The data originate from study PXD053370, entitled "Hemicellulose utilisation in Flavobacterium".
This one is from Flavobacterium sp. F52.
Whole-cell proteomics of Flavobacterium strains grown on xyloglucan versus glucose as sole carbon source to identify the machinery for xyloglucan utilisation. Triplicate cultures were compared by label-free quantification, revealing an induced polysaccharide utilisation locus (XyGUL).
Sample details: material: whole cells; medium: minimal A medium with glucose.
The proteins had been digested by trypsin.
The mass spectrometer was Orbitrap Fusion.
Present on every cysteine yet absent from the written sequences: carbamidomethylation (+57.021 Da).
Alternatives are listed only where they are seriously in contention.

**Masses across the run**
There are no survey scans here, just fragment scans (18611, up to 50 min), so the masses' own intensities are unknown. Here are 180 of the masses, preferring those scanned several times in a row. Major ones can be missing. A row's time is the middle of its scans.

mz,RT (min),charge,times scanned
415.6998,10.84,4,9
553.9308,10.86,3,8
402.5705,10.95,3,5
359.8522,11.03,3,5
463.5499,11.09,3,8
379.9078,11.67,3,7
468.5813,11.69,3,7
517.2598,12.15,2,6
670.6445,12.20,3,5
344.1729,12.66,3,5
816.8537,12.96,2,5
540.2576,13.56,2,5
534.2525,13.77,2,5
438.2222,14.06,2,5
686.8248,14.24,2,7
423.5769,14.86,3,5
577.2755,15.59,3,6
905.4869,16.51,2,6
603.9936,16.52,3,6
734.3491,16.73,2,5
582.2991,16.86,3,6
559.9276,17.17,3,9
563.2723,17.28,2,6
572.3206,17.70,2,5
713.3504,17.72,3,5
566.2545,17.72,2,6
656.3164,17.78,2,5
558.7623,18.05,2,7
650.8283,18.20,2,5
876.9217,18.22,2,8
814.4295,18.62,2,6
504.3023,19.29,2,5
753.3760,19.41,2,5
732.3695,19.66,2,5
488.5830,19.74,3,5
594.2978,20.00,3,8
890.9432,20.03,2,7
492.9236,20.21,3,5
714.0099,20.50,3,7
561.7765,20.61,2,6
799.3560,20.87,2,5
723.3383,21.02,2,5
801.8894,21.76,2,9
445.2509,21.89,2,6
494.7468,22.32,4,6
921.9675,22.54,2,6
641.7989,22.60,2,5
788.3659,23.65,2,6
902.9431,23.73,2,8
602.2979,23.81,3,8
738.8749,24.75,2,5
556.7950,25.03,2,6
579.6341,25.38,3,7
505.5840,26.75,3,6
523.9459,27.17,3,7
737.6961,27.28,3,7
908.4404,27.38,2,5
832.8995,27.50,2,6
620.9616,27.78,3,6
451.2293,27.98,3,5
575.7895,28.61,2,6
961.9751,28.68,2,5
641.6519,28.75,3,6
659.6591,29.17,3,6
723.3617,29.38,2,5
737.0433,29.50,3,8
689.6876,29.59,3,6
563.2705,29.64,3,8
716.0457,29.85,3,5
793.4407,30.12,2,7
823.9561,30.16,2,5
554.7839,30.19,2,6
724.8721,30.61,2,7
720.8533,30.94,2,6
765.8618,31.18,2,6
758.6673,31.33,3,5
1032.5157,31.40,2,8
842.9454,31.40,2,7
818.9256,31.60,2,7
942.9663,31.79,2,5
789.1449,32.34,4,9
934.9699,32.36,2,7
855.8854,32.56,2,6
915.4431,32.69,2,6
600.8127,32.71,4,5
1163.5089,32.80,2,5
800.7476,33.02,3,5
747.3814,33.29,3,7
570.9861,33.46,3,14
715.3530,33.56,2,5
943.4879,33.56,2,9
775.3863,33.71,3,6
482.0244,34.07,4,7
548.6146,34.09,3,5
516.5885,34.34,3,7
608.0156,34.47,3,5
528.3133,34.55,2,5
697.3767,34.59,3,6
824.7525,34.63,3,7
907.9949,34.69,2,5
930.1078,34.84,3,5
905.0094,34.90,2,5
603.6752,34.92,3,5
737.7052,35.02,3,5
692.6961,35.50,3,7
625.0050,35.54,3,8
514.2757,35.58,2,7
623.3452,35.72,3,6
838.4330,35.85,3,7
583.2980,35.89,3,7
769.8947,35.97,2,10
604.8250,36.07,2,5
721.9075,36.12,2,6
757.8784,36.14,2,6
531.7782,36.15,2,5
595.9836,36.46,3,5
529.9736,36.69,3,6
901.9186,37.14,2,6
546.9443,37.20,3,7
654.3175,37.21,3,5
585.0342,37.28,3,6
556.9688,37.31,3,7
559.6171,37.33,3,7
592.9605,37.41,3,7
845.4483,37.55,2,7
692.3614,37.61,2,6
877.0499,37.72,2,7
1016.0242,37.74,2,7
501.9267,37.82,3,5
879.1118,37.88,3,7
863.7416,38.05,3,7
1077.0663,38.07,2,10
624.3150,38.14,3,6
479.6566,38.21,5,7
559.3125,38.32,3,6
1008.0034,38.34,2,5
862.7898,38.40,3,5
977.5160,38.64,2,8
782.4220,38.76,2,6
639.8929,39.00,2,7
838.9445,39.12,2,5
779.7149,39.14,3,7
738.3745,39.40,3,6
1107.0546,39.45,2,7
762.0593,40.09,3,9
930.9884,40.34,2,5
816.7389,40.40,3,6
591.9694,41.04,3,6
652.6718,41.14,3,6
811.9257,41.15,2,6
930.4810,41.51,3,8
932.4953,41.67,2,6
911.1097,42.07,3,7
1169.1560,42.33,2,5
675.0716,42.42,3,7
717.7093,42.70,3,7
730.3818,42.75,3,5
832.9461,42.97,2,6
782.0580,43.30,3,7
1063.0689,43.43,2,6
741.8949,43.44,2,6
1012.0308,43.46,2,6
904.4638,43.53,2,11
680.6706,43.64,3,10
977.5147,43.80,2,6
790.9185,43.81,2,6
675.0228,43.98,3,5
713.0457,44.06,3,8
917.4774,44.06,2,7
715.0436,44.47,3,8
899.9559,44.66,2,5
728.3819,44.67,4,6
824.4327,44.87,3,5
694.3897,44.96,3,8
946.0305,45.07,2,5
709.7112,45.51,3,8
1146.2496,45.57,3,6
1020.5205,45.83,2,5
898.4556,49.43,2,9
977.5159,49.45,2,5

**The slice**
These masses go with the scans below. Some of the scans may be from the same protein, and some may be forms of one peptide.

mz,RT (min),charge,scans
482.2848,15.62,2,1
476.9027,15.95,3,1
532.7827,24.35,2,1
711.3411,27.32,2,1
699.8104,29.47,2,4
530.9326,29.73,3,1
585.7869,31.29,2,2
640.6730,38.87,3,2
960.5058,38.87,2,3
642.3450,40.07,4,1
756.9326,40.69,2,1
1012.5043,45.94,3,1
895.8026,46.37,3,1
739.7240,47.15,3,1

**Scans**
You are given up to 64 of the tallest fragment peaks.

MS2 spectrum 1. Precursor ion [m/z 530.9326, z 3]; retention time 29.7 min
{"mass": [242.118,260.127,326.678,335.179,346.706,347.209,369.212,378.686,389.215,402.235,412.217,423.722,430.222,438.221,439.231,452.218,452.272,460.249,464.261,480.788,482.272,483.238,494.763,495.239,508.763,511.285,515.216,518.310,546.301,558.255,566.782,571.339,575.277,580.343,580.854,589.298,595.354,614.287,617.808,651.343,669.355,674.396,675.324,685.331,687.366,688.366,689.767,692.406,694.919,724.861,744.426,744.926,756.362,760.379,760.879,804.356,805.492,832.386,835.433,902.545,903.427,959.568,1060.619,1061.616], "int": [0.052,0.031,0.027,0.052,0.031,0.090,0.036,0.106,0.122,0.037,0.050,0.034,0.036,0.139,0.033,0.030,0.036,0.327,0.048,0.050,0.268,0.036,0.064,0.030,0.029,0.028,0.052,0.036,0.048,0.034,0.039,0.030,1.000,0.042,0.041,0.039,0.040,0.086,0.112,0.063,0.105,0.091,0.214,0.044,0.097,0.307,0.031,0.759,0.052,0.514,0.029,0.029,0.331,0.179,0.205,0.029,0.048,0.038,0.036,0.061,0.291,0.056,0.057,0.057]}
Interpreted peaks: 378.686 is b7++ | 389.215 is y3+ | 452.218 is b8++ | 460.249 is y4+ | 508.763 is b9++ | 558.255 is y5-NH3+ | 575.277 is y5+ | 617.808 is y10++ | 675.324 is y11++ | 688.366 is y6+ | 724.861 is y12++ | 756.362 is b7+ | 760.379 is y13++ | 760.879 is y13++ M+1 | 835.433 is y7+ | 903.427 is b8+
Proposed sequence: AAVDRQDFLDAVDR
Chance of being right: 0.99
Probably mixed in: TTGAVVTGPIPLPTHK/3 at m/z 530.30, with 482.272 is y4+ | 595.354 is y5+ | 687.366 is b8+ | 692.406 is y6+ | 805.492 is y7+ | 902.545 is y8+ | 959.568 is y9+ | 1060.619 is y10+

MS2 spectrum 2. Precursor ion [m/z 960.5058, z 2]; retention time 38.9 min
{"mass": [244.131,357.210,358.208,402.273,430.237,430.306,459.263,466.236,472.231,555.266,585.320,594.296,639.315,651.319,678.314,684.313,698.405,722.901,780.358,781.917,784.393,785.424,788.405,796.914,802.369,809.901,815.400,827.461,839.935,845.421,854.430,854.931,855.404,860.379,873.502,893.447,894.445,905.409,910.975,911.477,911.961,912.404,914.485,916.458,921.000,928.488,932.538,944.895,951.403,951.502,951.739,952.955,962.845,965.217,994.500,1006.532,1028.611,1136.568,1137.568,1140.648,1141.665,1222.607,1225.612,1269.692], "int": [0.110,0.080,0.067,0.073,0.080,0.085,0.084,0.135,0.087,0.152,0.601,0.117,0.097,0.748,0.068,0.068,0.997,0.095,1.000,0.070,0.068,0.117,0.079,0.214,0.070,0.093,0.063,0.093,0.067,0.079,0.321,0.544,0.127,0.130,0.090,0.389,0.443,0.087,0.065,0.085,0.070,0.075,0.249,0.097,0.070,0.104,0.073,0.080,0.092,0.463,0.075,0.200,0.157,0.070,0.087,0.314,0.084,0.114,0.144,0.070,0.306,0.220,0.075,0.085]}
Interpreted peaks: 357.210 is int IDK | 466.236 is y3+ | 594.296 is y4+ | 651.319 is y5+ | 780.358 is y6+ | 893.447 is y7+ | 894.445 is y7+ M+1 | 914.485 is b8+ | 951.502 is precursor-H2O++ | 1006.532 is y8+ | 1140.648 is b10+ | 1269.692 is b11+
Proposed sequence: IIDKEISDLIEGQYQR
Chance of being right: 0.90

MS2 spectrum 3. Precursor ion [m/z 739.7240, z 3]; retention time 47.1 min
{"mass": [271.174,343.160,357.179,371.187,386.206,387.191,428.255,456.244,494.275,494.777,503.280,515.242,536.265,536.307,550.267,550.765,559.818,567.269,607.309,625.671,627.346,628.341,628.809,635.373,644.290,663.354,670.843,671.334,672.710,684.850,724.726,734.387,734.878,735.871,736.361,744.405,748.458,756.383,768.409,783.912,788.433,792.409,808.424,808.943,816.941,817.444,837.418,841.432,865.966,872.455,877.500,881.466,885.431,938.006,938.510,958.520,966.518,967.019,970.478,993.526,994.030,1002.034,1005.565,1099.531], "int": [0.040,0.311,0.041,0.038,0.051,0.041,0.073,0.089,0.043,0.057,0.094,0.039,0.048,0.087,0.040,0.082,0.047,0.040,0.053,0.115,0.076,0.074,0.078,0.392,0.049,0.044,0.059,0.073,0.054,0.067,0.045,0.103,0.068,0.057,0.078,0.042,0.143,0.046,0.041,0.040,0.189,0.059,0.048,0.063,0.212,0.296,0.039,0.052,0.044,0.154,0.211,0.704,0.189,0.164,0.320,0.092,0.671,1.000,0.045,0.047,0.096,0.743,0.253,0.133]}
Interpreted peaks: 343.160 is b4+ | 456.244 is b5+ | 494.275 is y8-H2O++ | 494.777 is y8-NH3++ | 503.280 is y8++ | 536.307 is y4+ | 550.267 is b11++ | 559.818 is y9++ | 567.269 is b6-H2O+ | 635.373 is y5+ | 670.843 is b13++ | 744.405 is y12-NH3++ | 748.458 is y6+ | 788.433 is y13++ | 808.424 is y14-NH3++ | 816.941 is y14++ | 817.444 is y14++ M+1 | 841.432 is b9+ | 872.455 is y15-H2O++ | 877.500 is y7+ | 881.466 is y15++ | 938.006 is y16++ | 938.510 is y16++ M+1 | 966.518 is y17++ | 967.019 is y17++ M+1 | 970.478 is b10+ | 993.526 is y18-NH3++ | 994.030 is y18-NH3++ M+1 | 1002.034 is y18++ | 1005.565 is y8+ | 1099.531 is b11+
Proposed sequence: DVAGLEGAKEEIQEIVEFLK
Chance of being right: 0.99

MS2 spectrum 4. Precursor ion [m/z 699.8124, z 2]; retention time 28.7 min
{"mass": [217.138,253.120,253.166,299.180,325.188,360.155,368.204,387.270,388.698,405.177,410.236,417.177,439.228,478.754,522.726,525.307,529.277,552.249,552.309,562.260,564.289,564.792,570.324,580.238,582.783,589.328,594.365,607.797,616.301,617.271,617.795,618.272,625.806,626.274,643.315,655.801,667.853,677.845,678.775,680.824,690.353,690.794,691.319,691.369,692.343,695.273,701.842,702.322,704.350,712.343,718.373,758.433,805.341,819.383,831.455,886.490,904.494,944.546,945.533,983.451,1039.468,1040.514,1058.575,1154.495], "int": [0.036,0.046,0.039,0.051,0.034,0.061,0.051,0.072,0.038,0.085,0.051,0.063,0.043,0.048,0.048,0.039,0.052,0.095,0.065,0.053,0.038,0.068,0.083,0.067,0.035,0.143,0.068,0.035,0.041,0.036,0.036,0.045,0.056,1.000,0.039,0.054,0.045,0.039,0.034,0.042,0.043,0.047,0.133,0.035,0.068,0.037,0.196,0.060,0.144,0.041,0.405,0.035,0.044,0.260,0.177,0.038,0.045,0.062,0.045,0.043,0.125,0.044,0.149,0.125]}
Interpreted peaks: 360.155 is b3+ | 387.270 is y3+ | 417.177 is b4+ | 580.238 is b5+ | 589.328 is y5+ | 617.271 is y11-H2O++ | 626.274 is y11++ | 695.273 is b6+ | 704.350 is y6+ | 819.383 is y7+ | 1039.468 is y9+ | 1154.495 is y10+
Proposed sequence: FPDGYDDSDVIR
Chance of being right: 0.99

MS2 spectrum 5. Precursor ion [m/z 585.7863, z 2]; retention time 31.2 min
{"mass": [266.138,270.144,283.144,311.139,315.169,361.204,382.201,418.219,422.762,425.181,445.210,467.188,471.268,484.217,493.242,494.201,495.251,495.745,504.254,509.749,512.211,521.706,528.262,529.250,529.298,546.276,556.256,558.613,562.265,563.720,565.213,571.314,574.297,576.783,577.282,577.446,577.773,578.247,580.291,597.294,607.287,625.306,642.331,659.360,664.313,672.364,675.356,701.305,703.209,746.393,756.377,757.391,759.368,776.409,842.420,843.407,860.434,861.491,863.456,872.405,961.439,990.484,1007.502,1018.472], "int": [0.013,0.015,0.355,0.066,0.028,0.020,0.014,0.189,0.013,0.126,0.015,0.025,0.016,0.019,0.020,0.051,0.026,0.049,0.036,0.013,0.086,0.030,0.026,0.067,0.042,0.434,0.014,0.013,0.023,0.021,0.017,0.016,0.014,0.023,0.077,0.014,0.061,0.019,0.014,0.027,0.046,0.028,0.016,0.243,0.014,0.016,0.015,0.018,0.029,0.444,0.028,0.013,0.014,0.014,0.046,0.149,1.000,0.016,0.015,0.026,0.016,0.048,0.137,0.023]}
Interpreted peaks: 283.144 is a2+ | 311.139 is b2+ | 418.219 is y3+ | 425.181 is b3+ | 484.217 is a4+ | 494.201 is b4-H2O+ | 495.251 is y8-H2O++ | 495.745 is y8-NH3++ | 504.254 is y8++ | 512.211 is b4+ | 529.250 is y4-NH3+ | 546.276 is y4+ | 576.783 is precursor-H2O++ | 607.287 is b5-H2O+ | 642.331 is y5-NH3+ | 659.360 is y5+ | 746.393 is y6+ | 842.420 is y7-H2O+ | 843.407 is y7-NH3+ | 860.434 is y7+ | 990.484 is y8-NH3+ | 1007.502 is y8+
Proposed sequence: YFNSIQGWR
Chance of being right: 0.99

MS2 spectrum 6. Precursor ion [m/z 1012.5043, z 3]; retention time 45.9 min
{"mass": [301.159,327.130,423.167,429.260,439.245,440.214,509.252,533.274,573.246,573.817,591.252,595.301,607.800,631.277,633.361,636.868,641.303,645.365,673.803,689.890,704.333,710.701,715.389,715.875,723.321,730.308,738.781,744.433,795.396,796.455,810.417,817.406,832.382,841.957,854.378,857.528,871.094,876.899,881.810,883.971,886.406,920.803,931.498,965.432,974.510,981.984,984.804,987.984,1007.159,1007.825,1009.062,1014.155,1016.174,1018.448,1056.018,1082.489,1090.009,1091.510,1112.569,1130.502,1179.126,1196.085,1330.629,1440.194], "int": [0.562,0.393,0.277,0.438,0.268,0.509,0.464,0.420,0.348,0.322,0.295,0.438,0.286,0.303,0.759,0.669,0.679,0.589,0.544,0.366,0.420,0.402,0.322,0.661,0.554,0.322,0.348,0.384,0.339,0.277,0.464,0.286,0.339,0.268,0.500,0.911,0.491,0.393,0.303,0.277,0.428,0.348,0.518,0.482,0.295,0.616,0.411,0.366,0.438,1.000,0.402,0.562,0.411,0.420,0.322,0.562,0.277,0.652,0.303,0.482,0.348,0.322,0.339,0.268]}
Interpreted peaks: 327.130 is b3-H2O+ | 429.260 is y8++ | 440.214 is b4-H2O+ | 645.365 is y6+ | 715.389 is y14++ | 744.433 is y7+ | 795.396 is b7-H2O+
Proposed sequence: ENTLNQLLTEMDGFGTNSNVIVLAATNR
Chance of being right: 0.60
Next best: anything else 0.40

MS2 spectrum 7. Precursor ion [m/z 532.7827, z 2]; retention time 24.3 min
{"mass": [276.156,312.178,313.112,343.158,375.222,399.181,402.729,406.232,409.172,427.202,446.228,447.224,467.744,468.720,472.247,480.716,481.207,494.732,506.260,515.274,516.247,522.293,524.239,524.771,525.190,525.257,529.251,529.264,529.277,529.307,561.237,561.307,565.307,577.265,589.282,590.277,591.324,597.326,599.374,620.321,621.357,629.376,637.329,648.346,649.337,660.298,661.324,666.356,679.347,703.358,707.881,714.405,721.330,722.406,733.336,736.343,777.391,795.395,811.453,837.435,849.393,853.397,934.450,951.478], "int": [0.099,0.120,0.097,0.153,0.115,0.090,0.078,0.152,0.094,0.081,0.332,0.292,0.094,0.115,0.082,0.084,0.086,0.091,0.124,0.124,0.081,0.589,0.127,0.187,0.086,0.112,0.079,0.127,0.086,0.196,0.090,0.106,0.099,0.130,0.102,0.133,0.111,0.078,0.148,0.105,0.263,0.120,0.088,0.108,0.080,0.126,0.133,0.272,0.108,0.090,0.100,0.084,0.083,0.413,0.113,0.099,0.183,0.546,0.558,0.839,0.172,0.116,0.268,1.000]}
Interpreted peaks: 276.156 is y2+ | 343.158 is b3+ | 375.222 is y3+ | 522.293 is y4+ | 525.257 is b5-H2O+ | 621.357 is y5+ | 722.406 is y6+ | 837.435 is y7+ | 934.450 is y8-NH3+ | 951.478 is y8+
Proposed sequence: INDTVFVEK
Chance of being right: 0.99

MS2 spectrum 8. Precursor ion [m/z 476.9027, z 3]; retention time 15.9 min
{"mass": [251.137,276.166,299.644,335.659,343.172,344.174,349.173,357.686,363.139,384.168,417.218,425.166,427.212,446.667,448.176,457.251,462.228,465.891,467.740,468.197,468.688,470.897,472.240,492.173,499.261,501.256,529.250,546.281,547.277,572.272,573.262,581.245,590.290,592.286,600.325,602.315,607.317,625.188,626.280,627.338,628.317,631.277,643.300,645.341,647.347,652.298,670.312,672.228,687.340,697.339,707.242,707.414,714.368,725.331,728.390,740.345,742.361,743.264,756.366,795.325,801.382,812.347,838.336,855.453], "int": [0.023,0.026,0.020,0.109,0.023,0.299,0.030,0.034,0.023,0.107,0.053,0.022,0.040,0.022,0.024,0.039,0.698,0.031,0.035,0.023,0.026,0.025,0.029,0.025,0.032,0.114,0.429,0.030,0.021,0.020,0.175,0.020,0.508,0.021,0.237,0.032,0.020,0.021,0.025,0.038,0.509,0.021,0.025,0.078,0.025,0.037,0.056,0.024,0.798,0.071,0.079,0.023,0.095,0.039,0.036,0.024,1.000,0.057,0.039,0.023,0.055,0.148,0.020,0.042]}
Interpreted peaks: 276.166 is y2+ | 335.659 is y6-NH3++ | 343.172 is b3+ | 344.174 is y6++ | 462.228 is y4+ | 470.897 is precursor-H2O+++ | 501.256 is a4+ | 529.250 is b4+ | 572.272 is y5-H2O+ | 573.262 is y5-NH3+ | 590.290 is y5+ | 600.325 is a5+ | 628.317 is b5+ | 670.312 is y6-NH3+ | 687.340 is y6+ | 714.368 is a6+ | 725.331 is b6-NH3+ | 742.361 is b6+ | 801.382 is y7+
Proposed sequence: GREWVNPQGETR
Chance of being right: 0.99

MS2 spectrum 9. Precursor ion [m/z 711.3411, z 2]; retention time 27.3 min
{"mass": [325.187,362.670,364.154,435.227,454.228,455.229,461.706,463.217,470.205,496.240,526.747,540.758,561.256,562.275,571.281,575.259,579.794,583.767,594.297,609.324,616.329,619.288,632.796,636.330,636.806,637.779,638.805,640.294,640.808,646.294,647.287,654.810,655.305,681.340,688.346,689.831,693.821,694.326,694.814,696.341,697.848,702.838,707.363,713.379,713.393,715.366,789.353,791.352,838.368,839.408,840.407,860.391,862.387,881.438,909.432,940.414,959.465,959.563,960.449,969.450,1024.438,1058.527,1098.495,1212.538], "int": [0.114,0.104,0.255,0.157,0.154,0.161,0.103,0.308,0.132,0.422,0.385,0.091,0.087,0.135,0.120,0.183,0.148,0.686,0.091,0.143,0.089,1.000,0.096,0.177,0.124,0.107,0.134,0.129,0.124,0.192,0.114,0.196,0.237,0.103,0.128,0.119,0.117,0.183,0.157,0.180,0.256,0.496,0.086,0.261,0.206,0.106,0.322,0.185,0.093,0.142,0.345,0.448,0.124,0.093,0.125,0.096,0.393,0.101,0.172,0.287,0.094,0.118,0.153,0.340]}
Interpreted peaks: 463.217 is b4+ | 594.297 is y12-H2O++ | 789.353 is y8+ | 860.391 is y9+ | 959.465 is y10+ | 1058.527 is y11+
Proposed sequence: TDFVVAGDNMGPAK
Chance of being right: 0.90

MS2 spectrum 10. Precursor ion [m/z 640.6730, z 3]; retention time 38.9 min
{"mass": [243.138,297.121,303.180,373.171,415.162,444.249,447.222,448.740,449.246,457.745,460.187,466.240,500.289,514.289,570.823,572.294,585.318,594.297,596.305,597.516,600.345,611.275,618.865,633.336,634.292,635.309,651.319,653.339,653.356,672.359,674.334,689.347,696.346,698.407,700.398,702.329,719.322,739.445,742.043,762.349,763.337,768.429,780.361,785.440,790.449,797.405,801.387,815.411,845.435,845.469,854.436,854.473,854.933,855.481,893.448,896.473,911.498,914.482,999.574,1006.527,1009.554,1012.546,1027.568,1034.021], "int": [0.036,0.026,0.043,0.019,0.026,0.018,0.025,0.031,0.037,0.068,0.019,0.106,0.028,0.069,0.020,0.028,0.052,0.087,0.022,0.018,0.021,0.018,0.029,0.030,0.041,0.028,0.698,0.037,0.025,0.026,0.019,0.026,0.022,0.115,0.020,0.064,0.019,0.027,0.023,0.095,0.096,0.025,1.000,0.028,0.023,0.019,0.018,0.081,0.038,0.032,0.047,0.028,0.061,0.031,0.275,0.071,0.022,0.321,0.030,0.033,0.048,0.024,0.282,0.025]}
Same neutral mass as scan 2, at another charge and at about the same time. Recurring here: scan 2's b8+, y3+, y4+, y5+, y6+, y7+ and y8+.
Interpreted peaks: 303.180 is y2+ | 373.171 is int DKE | 447.222 is y7++ | 448.740 is b8-H2O++ | 457.745 is b8++ | 466.240 is y3+ | 514.289 is b9++ | 570.823 is b10++ | 594.297 is y4+ | 634.292 is y5-NH3+ | 651.319 is y5+ | 762.349 is y6-H2O+ | 763.337 is y6-NH3+ | 780.361 is y6+ | 893.448 is y7+ | 896.473 is b8-H2O+ | 914.482 is b8+ | 999.574 is a9+ | 1006.527 is y8+ | 1009.554 is b9-H2O+ | 1027.568 is b9+
Proposed sequence: IIDKEISDLIEGQYQR
Chance of being right: 0.90

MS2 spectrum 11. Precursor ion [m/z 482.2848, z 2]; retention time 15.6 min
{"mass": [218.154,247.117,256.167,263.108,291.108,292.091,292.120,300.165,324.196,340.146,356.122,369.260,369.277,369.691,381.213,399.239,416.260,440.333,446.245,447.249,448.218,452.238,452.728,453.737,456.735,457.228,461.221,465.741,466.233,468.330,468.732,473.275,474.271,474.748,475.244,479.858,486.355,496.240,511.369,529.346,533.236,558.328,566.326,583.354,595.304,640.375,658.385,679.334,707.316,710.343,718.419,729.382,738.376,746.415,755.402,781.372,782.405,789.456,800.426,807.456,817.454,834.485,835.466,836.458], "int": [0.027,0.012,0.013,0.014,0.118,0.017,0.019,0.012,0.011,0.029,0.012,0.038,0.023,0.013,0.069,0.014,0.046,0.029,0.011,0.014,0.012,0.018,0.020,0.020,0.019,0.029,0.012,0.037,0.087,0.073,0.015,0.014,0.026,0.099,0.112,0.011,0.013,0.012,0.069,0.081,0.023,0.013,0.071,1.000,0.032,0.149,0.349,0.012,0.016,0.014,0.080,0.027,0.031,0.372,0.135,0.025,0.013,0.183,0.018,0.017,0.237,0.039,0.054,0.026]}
Interpreted peaks: 218.154 is y2+ | 369.260 is b3+ | 381.213 is y3+ | 440.333 is a4+ | 468.330 is b4+ | 473.275 is precursor-H2O++ | 496.240 is y4+ | 566.326 is b5-NH3+ | 583.354 is b5+ | 595.304 is y5+ | 718.419 is a6+ | 729.382 is b6-NH3+ | 746.415 is b6+ | 789.456 is y7-H2O+ | 800.426 is b7-NH3+ | 807.456 is y7+ | 817.454 is b7+
Proposed sequence: RVIVDYAK
Chance of being right: 0.99

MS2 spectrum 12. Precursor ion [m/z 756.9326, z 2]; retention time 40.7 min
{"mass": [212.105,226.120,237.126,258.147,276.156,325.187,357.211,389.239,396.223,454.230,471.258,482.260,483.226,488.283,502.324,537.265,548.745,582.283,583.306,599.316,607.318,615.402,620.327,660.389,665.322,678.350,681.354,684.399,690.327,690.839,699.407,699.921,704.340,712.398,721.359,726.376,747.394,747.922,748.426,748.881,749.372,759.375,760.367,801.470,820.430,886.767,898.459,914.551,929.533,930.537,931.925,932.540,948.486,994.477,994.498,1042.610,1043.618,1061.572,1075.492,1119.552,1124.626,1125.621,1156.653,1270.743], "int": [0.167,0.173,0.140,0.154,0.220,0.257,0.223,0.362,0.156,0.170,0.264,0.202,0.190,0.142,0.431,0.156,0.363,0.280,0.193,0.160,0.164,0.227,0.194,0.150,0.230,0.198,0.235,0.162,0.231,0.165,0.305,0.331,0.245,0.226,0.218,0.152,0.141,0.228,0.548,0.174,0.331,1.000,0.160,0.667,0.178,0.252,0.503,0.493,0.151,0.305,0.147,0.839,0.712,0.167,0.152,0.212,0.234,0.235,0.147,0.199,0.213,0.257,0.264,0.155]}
Interpreted peaks: 226.120 is b2-H2O+ | 258.147 is y2-H2O+ | 276.156 is y2+ | 357.211 is b3+ | 389.239 is y3+ | 454.230 is b4-NH3+ | 471.258 is b4+ | 502.324 is y4+ | 582.283 is b5-NH3+ | 599.316 is b5+ | 615.402 is y5+ | 684.399 is a6+ | 712.398 is b6+ | 747.922 is precursor-H2O++ | 748.426 is precursor-NH3++ | 801.470 is y7+ | 898.459 is b8+ | 914.551 is y8+ | 1042.610 is y9+ | 1043.618 is y9+ M+1 | 1124.626 is b10+ | 1125.621 is b10+ M+1 | 1156.653 is y10+
Proposed sequence: DKLNQLADILIEK
Chance of being right: 0.99

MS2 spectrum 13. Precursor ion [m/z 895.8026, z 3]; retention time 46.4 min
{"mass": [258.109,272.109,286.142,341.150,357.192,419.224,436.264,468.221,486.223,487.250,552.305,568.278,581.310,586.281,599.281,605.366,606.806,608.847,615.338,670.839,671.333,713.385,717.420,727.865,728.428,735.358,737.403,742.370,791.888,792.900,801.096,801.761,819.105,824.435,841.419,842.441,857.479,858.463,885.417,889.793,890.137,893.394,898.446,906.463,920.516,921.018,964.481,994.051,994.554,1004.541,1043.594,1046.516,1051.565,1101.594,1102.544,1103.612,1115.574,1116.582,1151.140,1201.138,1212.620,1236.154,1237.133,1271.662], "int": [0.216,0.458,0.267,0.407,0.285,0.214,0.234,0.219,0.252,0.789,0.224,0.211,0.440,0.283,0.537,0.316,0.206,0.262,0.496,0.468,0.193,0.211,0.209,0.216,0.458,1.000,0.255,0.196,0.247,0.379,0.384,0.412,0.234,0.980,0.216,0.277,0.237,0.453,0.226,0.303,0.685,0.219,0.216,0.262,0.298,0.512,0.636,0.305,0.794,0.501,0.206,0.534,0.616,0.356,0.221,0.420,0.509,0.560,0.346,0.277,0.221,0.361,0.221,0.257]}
Against scan 3, this peptide measures about 468.24 Da heavier. The peaks in common include scan 3's b13++. Shifted by that mass, divided by the ion's charge: that scan's y4+ to 1004.541 (y8+ here), y5+ to 1103.612 (y9+ here), y8++ to 737.403 (y12++ here), y15++ to 1115.574 (y19++ here), y18++ to 1236.154 (y22++ here).
Interpreted peaks: 258.109 is int EGA | 286.142 is b3+ | 487.250 is y4+ | 552.305 is y9++ | 606.806 is b12++ | 608.847 is y10++ | 615.338 is y5+ | 670.839 is b13++ | 728.428 is y6+ | 735.358 is b14++ | 737.403 is y12++ | 791.888 is b15++ | 824.435 is y22+++ | 841.419 is b16++ | 857.479 is y7-H2O+ | 858.463 is y14++ | 889.793 is precursor-H2O+++ | 890.137 is precursor-NH3+++ | 1004.541 is y8+ | 1103.612 is y9+ | 1115.574 is y19++ | 1212.620 is b12+ | 1236.154 is y22++
Proposed sequence: DVAGLEGAKEEIQEIVEFLKNPEK
Chance of being right: 0.98

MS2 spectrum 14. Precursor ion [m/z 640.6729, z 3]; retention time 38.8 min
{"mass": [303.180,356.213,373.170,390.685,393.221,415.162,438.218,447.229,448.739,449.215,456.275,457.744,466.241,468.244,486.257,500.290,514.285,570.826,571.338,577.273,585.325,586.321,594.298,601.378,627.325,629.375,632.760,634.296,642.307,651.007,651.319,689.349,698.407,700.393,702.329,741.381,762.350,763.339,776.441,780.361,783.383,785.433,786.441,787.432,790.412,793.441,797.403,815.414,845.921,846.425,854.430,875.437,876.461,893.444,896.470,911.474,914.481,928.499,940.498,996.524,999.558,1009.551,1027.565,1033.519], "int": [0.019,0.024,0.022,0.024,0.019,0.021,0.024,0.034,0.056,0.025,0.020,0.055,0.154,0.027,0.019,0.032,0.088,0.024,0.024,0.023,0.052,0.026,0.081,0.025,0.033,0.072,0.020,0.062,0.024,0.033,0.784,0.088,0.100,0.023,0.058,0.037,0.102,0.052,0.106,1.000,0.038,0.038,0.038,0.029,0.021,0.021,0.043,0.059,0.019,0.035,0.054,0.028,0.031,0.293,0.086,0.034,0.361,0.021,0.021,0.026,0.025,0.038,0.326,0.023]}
Same neutral mass as scan 2, at another charge and at about the same time. Recurring here: that scan's b8+, y3+, y4+, y5+, y6+ and y7+.
Interpreted peaks: 303.180 is y2+ | 373.170 is int DKE | 390.685 is y6++ | 438.218 is y7-H2O++ | 447.229 is y7++ | 448.739 is b8-H2O++ | 449.215 is y3-NH3+ | 457.744 is b8++ | 466.241 is y3+ | 486.257 is int IDKE | 514.285 is b9++ | 570.826 is b10++ | 577.273 is y4-NH3+ | 594.298 is y4+ | 634.296 is y5-NH3+ | 651.319 is y5+ | 762.350 is y6-H2O+ | 763.339 is y6-NH3+ | 780.361 is y6+ | 875.437 is y7-H2O+ | 893.444 is y7+ | 896.470 is b8-H2O+ | 914.481 is b8+ | 1009.551 is b9-H2O+ | 1027.565 is b9+
Proposed sequence: IIDKEISDLIEGQYQR
Chance of being right: 0.90

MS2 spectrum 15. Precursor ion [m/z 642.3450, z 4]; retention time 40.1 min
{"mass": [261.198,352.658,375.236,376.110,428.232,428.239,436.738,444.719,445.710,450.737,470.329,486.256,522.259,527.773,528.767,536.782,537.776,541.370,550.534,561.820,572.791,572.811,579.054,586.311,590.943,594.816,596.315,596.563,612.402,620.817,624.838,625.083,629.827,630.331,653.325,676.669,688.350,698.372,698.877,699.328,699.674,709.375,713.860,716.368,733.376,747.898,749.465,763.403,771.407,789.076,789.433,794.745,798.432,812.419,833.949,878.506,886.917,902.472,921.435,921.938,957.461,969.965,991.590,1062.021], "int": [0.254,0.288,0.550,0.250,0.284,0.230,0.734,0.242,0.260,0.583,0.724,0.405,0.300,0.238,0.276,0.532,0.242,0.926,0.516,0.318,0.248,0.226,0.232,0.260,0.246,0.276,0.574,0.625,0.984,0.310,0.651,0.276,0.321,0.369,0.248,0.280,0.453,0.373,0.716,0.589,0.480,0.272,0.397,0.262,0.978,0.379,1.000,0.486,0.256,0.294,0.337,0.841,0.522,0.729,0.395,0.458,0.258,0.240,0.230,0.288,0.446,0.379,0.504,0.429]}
Interpreted peaks: 375.236 is y7++ | 450.737 is b9++ | 470.329 is y4+ | 486.256 is b10++ | 527.773 is b11-H2O++ | 536.782 is b11++ | 541.370 is y5+ | 561.820 is y10++ | 586.311 is b12++ | 596.315 is y22++++ | 596.563 is y22++++ M+1 | 612.402 is y6+ | 620.817 is b13-H2O++ | 629.827 is b13++ | 630.331 is b13++ M+1 | 698.372 is y12++ | 699.674 is b20+++ | 713.860 is b14-H2O++ | 733.376 is y20+++ | 747.898 is y13++ | 749.465 is y7+ | 763.403 is b8+ | 789.433 is y14-H2O++ | 794.745 is y22+++ | 798.432 is y14++ | 833.949 is y15++ | 878.506 is y8+ | 902.472 is y16++ | 991.590 is y9+
Proposed sequence: AIAIHEAGHATVSWMLEHAAPLIK
Chance of being right: 0.99

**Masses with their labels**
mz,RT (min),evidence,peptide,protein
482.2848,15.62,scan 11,RVIVDYAK,DNA primase (A0A1G5FPZ4)
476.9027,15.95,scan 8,GREWVNPQGETR,DUF3127 domain containing protein (A0A444VU80)
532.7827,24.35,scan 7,INDTVFVEK,ligA
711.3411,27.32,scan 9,TDFVVAGDNMGPAK,ligA
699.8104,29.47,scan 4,FPDGYDDSDVIR,DNA primase (A0A1G5FPZ4)
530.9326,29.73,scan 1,AAVDRQDFLDAVDR,ATP-dependent zinc metalloprotease FtsH (A0AAC9GHK0)
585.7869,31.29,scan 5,YFNSIQGWR,DUF3127 domain containing protein (A0A444VU80)
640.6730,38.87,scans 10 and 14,IIDKEISDLIEGQYQR,ATP-dependent zinc metalloprotease FtsH (A0AAC9GHK0)
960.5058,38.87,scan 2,IIDKEISDLIEGQYQR,ATP-dependent zinc metalloprotease FtsH (A0AAC9GHK0)
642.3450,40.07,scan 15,AIAIHEAGHATVSWMLEHAAPLIK,ATP-dependent zinc metalloprotease FtsH (A0AAC9GHK0)
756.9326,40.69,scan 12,DKLNQLADILIEK,ATP-dependent zinc metalloprotease FtsH (A0AAC9GHK0)
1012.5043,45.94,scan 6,ENTLNQLLTEMDGFGTNSNVIVLAATNR (uncertain),"ATP-dependent zinc metalloprotease FtsH (A0AAC9GHK0), if the peptide is right"
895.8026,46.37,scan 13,DVAGLEGAKEEIQEIVEFLKNPEK,ATP-dependent zinc metalloprotease FtsH (A0AAC9GHK0)
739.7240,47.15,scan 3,DVAGLEGAKEEIQEIVEFLK,ATP-dependent zinc metalloprotease FtsH (A0AAC9GHK0)

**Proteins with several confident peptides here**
- Scans 1, 2, 3, 10, 12, 13, 14 and 15: 6 peptides of ATP-dependent zinc metalloprotease FtsH (ftsH_1, A0AAC9GHK0, Flavobacterium anhuiense). These scans cover residues 193-216, 419-432, 451-474, 578-593 and 603-615 of its 641 residues. Scan 6 may belong here too.
- Scans 4 and 11: 2 peptides of DNA primase (BB050_03720, A0A1G5FPZ4, Flavobacterium anhuiense). These scans cover residues 3-10 and 23-34 of its 137 residues.
- Scans 5 and 8: 2 peptides of DUF3127 domain containing protein (NU08_3763, A0A444VU80, Flavobacterium anhuiense). These scans cover residues 66-86 of its 123 residues.
- Scans 7 and 9: 2 peptides of DNA ligase (ligA, A0AAC9D6B7, Flavobacterium anhuiense). These scans cover residues 366-374 and 630-643 of its 667 residues.